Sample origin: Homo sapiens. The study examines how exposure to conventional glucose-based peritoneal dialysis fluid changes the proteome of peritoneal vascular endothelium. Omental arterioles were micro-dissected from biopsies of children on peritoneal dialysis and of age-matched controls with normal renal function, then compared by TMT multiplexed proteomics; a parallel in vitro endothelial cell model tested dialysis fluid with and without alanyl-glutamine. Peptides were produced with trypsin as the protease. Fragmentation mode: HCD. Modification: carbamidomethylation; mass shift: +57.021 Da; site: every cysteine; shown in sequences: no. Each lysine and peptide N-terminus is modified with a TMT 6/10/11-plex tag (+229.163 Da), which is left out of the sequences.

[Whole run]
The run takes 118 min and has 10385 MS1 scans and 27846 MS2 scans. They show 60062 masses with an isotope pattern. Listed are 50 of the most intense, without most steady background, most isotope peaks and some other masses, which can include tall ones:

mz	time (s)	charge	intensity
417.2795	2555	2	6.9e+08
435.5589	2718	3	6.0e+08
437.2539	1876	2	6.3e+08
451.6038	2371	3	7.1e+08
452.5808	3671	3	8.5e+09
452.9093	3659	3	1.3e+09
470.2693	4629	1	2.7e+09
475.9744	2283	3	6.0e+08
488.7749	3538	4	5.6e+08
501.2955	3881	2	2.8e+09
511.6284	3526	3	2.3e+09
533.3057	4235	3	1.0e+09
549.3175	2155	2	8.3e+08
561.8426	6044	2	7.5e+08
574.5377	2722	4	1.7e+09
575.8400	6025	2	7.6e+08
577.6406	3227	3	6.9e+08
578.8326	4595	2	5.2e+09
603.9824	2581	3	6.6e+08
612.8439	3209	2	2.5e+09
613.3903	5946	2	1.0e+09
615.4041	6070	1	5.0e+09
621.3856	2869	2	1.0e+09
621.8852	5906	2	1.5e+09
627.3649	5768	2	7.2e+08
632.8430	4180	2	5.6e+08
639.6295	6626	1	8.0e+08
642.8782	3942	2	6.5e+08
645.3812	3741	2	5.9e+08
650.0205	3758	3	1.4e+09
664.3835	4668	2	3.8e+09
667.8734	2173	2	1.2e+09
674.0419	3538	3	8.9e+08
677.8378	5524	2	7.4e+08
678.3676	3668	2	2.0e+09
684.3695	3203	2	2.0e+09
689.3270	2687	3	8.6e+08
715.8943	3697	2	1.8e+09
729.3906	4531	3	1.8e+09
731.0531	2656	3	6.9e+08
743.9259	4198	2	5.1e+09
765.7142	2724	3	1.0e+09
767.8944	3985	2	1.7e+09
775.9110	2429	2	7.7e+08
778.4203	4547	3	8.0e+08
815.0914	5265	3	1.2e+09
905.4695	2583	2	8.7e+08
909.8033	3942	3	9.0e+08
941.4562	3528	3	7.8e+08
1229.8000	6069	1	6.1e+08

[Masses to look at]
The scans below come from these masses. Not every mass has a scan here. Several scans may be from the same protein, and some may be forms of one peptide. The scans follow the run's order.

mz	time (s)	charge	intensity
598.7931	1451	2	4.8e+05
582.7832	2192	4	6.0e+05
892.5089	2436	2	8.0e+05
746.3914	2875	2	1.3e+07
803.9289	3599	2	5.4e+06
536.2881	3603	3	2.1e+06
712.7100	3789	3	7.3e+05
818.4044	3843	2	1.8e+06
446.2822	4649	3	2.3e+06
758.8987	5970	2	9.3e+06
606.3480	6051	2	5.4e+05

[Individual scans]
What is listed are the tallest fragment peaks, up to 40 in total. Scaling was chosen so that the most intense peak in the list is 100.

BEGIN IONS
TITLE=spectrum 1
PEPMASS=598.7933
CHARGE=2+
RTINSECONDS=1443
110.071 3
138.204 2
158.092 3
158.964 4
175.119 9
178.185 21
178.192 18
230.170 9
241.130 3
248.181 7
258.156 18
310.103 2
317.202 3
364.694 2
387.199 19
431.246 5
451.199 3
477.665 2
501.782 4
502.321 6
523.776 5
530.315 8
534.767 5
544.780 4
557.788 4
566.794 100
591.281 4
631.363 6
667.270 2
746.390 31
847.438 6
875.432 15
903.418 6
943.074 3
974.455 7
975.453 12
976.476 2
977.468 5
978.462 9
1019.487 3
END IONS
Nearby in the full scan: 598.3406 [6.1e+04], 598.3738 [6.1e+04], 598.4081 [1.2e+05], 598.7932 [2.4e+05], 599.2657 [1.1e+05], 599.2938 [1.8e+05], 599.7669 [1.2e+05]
Fragment annotation:
175.12 → y(1)
451.20 → y(3)
667.27 → y(5)
317.20 → b(1)
431.25 → b(2)
530.32 → b(3)
631.36 → b(4)
746.39 → b(5)
875.43 → b(6)
158.09 → y(1)-NH3
258.16 → y(2)-CH4SO
387.20 → y(3)-CH4SO
502.32 → a(3)
847.44 → a(6)
566.79 → parent-CH4SO^2
230.17 → whole tag
Peptide: SNVTDEM[+15.9949]R
Reliability: almost certain

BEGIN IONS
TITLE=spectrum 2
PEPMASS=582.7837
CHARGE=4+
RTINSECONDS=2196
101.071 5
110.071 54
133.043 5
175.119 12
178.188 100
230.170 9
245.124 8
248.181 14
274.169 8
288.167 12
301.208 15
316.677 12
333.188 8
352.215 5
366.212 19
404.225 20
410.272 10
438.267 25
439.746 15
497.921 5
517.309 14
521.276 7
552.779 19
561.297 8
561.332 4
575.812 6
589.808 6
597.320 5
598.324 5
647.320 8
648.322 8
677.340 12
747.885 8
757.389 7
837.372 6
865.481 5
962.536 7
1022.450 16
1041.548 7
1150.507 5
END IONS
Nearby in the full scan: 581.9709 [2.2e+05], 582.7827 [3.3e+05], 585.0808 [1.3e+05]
Fragment annotation:
175.12 → y(1)
333.19 → y(3)
404.23 → y(4)
517.31 → y(5)
677.34 → y(6)
837.37 → y(7)
1022.45 → y(9)
1150.51 → y(10)
301.21 → b(1)
438.27 → b(2)
288.17 → b(3)^2
316.68 → b(4)^2
366.21 → b(5)^2
439.75 → b(6)^2
1041.55 → b(7)
521.28 → b(7)^2
589.81 → b(8)^2
497.92 → b(11)^3
245.12 → y(2)-NH3
410.27 → a(2)
101.07 → imm(Q)
110.07 → imm(H)
133.04 → imm(C(cam))
230.17 → whole tag
Peptide: AHHGVFYHQGQCCIAASR
Reliability: almost certain

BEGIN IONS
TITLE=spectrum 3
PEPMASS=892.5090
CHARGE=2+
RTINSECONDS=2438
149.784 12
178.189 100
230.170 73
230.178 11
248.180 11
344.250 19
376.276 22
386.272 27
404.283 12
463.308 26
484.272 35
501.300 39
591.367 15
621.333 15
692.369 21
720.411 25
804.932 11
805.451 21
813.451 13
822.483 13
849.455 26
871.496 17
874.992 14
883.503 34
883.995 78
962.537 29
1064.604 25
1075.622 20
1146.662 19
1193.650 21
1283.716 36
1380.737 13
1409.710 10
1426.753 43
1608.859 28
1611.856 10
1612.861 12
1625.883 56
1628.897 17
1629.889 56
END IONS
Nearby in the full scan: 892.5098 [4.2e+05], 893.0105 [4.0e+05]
Fragment annotation:
376.28 → y(1)
463.31 → y(2)
591.37 → y(3)
720.41 → y(4)
849.46 → y(5)
962.54 → y(6)
1075.62 → y(7)
1146.66 → y(8)
1283.72 → y(9)
386.27 → b(1)
501.30 → b(2)
822.48 → b(5)
1064.60 → b(7)
1193.65 → b(8)
1380.74 → y(10)-H2O
484.27 → b(2)-NH3
621.33 → b(3)-NH3
692.37 → b(4)-NH3
805.45 → b(5)-NH3
883.50 → parent-H2O^2
884.00 → parent-NH3^2
230.17 → whole tag
Peptide: RDHALLEEQSK
Reliability: almost certain

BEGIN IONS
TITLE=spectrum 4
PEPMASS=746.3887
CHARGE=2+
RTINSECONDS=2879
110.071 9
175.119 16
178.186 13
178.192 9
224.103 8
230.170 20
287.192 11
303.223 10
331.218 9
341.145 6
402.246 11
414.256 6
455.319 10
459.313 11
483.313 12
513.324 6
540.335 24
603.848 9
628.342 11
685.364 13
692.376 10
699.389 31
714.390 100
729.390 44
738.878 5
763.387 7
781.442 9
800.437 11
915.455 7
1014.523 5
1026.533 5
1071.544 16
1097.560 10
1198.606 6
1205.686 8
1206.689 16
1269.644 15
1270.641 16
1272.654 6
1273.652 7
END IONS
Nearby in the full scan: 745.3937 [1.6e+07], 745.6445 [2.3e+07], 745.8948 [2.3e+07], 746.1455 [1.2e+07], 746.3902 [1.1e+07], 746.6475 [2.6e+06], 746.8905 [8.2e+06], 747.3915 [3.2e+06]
Fragment annotation:
175.12 → y(1)
402.25 → y(3)
628.34 → y(5)
729.39 → y(6)
915.46 → y(8)
1014.52 → y(9)
331.22 → b(1)
763.39 → b(5)
1097.56 → y(10)-CH4SO
414.26 → b(2)-CH4SO
513.32 → b(3)-CH4SO
699.39 → b(5)-CH4SO
800.44 → b(6)-CH4SO
1026.53 → b(8)-CH4SO
303.22 → a(1)
714.39 → parent-CH4SO^2
341.15 → internal-PEN
230.17 → whole tag
Peptide: TM[+15.9949]VADTPENLR
Reliability: almost certain

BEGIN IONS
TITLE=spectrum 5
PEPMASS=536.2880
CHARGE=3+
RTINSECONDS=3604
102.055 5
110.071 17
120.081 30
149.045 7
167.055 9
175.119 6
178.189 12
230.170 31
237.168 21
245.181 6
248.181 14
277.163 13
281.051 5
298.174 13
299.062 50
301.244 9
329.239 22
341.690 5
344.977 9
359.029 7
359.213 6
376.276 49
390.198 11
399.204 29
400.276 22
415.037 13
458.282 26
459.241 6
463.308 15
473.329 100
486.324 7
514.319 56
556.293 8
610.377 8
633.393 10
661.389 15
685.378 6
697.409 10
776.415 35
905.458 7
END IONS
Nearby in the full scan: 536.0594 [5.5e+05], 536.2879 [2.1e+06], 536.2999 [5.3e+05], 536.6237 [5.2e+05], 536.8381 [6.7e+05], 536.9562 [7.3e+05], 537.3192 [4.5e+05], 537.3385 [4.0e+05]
Fragment annotation:
376.28 → y(1)
473.33 → y(2)
237.17 → y(2)^2
329.24 → b(1)
400.28 → b(2)
514.32 → b(3)
661.39 → b(4)
776.42 → b(5)
905.46 → b(6)
685.38 → y(4)-NH3
301.24 → a(1)
486.32 → a(3)
633.39 → a(4)
102.06 → imm(E)
120.08 → imm(F)
230.17 → whole tag
Peptide: VANFDENDPK
Reliability: almost certain

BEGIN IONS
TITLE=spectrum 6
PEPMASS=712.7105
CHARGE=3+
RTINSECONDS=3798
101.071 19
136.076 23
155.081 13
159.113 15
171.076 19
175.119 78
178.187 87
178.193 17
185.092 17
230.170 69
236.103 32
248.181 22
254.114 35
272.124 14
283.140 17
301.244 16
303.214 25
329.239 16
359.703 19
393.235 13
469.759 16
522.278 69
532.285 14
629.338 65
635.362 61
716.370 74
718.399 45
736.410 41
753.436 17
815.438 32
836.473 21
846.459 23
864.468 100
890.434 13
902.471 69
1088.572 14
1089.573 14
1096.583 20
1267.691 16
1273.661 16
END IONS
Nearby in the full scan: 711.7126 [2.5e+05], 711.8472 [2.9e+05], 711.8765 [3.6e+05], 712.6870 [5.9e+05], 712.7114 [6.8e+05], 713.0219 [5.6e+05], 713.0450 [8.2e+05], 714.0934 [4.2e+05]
Fragment annotation:
175.12 → y(1)
532.29 → y(5)
629.34 → y(6)
716.37 → y(7)
815.44 → y(8)
902.47 → y(9)
1088.57 → y(11)
393.24 → b(1)
522.28 → b(2)
635.36 → b(3)
736.41 → b(4)
864.47 → b(5)
718.40 → b(4)-H2O
846.46 → b(5)-H2O
836.47 → a(5)
155.08 → internal-PG
185.09 → internal-PS
254.11 → internal-PSS-H2O
272.12 → internal-PSS
283.14 → internal-PGQ
101.07 → imm(Q)
136.08 → imm(Y)
230.17 → whole tag
1089.57 → y(11)+i
Peptide: YELTQPSSVSVSPGQTAR
Reliability: almost certain

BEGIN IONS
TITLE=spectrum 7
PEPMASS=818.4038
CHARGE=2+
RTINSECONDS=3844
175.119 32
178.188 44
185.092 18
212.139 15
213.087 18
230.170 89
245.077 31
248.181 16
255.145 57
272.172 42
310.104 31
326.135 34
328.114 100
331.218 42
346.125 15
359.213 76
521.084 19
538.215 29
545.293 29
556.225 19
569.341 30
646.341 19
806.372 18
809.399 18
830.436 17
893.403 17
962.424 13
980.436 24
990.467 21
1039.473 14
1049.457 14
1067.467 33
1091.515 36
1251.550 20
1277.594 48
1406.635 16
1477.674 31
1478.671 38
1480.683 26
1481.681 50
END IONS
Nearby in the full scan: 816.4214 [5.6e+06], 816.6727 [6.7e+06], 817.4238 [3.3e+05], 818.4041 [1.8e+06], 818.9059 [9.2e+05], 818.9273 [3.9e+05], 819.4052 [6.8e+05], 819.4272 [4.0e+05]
Fragment annotation:
175.12 → y(1)
272.17 → y(2)
569.34 → y(5)
830.44 → y(8)
990.47 → y(9)
1091.52 → y(10)
1277.59 → y(11)
359.21 → b(1)
545.29 → b(2)
646.34 → b(3)
806.37 → b(4)
893.40 → b(5)
980.44 → b(6)
1067.47 → b(7)
1251.55 → b(9)
255.15 → y(2)-NH3
962.42 → b(6)-H2O
1049.46 → b(7)-H2O
331.22 → a(1)
1039.47 → a(7)
809.40 → parent-H2O^2
185.09 → internal-SP
230.17 → whole tag
Peptide: EWTCSSSPSLPR
Reliability: almost certain

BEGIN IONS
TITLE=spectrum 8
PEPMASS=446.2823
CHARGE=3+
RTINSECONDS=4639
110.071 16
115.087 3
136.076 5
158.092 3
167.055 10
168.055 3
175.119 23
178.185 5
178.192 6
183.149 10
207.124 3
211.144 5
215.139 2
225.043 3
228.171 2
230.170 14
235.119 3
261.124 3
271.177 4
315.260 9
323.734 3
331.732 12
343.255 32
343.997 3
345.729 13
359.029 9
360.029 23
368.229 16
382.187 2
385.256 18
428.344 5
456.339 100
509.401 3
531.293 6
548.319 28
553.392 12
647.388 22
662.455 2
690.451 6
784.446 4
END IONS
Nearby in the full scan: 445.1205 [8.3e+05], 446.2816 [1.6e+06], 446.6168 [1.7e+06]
Fragment annotation:
175.12 → y(1)
385.26 → y(3)
548.32 → y(4)
647.39 → y(5)
784.45 → y(6)
343.26 → b(1)
456.34 → b(2)
553.39 → b(3)
690.45 → b(4)
345.73 → b(4)^2
158.09 → y(1)-NH3
271.18 → y(2)-NH3
368.23 → y(3)-NH3
531.29 → y(4)-NH3
315.26 → a(1)
428.34 → a(2)
662.46 → a(4)
183.15 → internal-LP-CO
207.12 → internal-PH-CO
211.14 → internal-LP
235.12 → internal-PH
261.12 → internal-YP
110.07 → imm(H)
136.08 → imm(Y)
230.17 → whole tag
Peptide: ILPHVYPIR
Reliability: almost certain

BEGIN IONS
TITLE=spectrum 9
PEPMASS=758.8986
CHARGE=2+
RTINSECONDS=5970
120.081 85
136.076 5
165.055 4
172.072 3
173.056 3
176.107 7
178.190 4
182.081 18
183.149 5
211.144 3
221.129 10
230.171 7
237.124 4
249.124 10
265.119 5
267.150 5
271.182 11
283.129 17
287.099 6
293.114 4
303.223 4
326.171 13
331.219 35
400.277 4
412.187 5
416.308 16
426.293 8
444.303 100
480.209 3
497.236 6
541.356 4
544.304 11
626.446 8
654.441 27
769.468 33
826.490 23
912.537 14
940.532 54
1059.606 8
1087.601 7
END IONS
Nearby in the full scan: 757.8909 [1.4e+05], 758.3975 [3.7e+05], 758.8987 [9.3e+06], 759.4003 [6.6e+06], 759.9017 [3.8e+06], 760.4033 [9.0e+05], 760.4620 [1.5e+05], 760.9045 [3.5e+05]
Fragment annotation:
182.08 → y(1)
283.13 → y(2)
331.22 → b(1)
444.30 → b(2)
541.36 → b(3)
654.44 → b(4)
769.47 → b(5)
826.49 → b(6)
940.53 → b(7)
1087.60 → b(8)
265.12 → y(2)-H2O
412.19 → y(3)-H2O
426.29 → b(2)-H2O
303.22 → a(1)
416.31 → a(2)
626.45 → a(4)
912.54 → a(7)
1059.61 → a(8)
172.07 → internal-GN
173.06 → internal-DG
183.15 → internal-IP-CO
211.14 → internal-IP
221.13 → internal-FT-CO
249.12 → internal-FT
287.10 → internal-DGN
326.17 → internal-PID
497.24 → internal-PIDGN
120.08 → imm(F)
136.08 → imm(Y)
230.17 → whole tag
Peptide: TIPIDGNFFTY
Reliability: almost certain

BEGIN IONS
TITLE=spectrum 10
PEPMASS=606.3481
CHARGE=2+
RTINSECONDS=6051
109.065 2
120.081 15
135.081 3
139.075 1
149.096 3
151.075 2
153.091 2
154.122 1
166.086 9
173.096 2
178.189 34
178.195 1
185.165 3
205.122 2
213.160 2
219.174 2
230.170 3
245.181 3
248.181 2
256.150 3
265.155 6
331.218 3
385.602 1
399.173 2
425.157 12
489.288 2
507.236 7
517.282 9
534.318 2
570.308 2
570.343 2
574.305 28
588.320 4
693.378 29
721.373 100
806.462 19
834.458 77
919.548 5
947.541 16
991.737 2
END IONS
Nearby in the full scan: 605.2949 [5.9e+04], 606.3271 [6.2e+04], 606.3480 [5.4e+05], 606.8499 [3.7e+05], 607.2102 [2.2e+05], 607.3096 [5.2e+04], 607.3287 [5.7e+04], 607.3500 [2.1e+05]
Fragment annotation:
166.09 → y(1)
265.16 → y(2)
331.22 → b(1)
517.28 → b(3)
574.31 → b(4)
721.37 → b(5)
834.46 → b(6)
947.54 → b(7)
489.29 → a(3)
693.38 → a(5)
806.46 → a(6)
919.55 → a(7)
185.17 → internal-LV-CO
213.16 → internal-LV
120.08 → imm(F)
230.17 → whole tag
Peptide: TGEGFLLVF
Reliability: almost certain

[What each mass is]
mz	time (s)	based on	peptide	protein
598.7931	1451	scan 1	SNVTDEM[+15.9949]R	ALDH1A1
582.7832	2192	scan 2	AHHGVFYHQGQCCIAASR	ALDH1A1
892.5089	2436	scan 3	RDHALLEEQSK	ACTN4
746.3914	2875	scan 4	TM[+15.9949]VADTPENLR	LASP1
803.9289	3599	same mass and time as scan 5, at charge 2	VANFDENDPK	GDI1
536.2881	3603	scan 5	VANFDENDPK	GDI1
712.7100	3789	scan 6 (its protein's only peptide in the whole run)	YELTQPSSVSVSPGQTAR	IGLV3-27 (rests on one peptide)
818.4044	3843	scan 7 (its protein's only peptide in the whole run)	EWTCSSSPSLPR	ITLN1 (rests on one peptide)
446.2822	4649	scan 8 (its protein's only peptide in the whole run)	ILPHVYPIR	SLC27A1 (rests on one peptide)
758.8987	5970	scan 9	TIPIDGNFFTY	ALDH1A1
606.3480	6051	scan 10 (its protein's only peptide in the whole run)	TGEGFLLVF	RRAS2 (rests on one peptide)

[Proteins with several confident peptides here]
- Scans 1, 2 and 9: 3 peptides of Aldehyde dehydrogenase 1A1 (ALDH1A1, P00352). These scans cover residues 144-154, 291-308 and 388-395 of its 501 residues.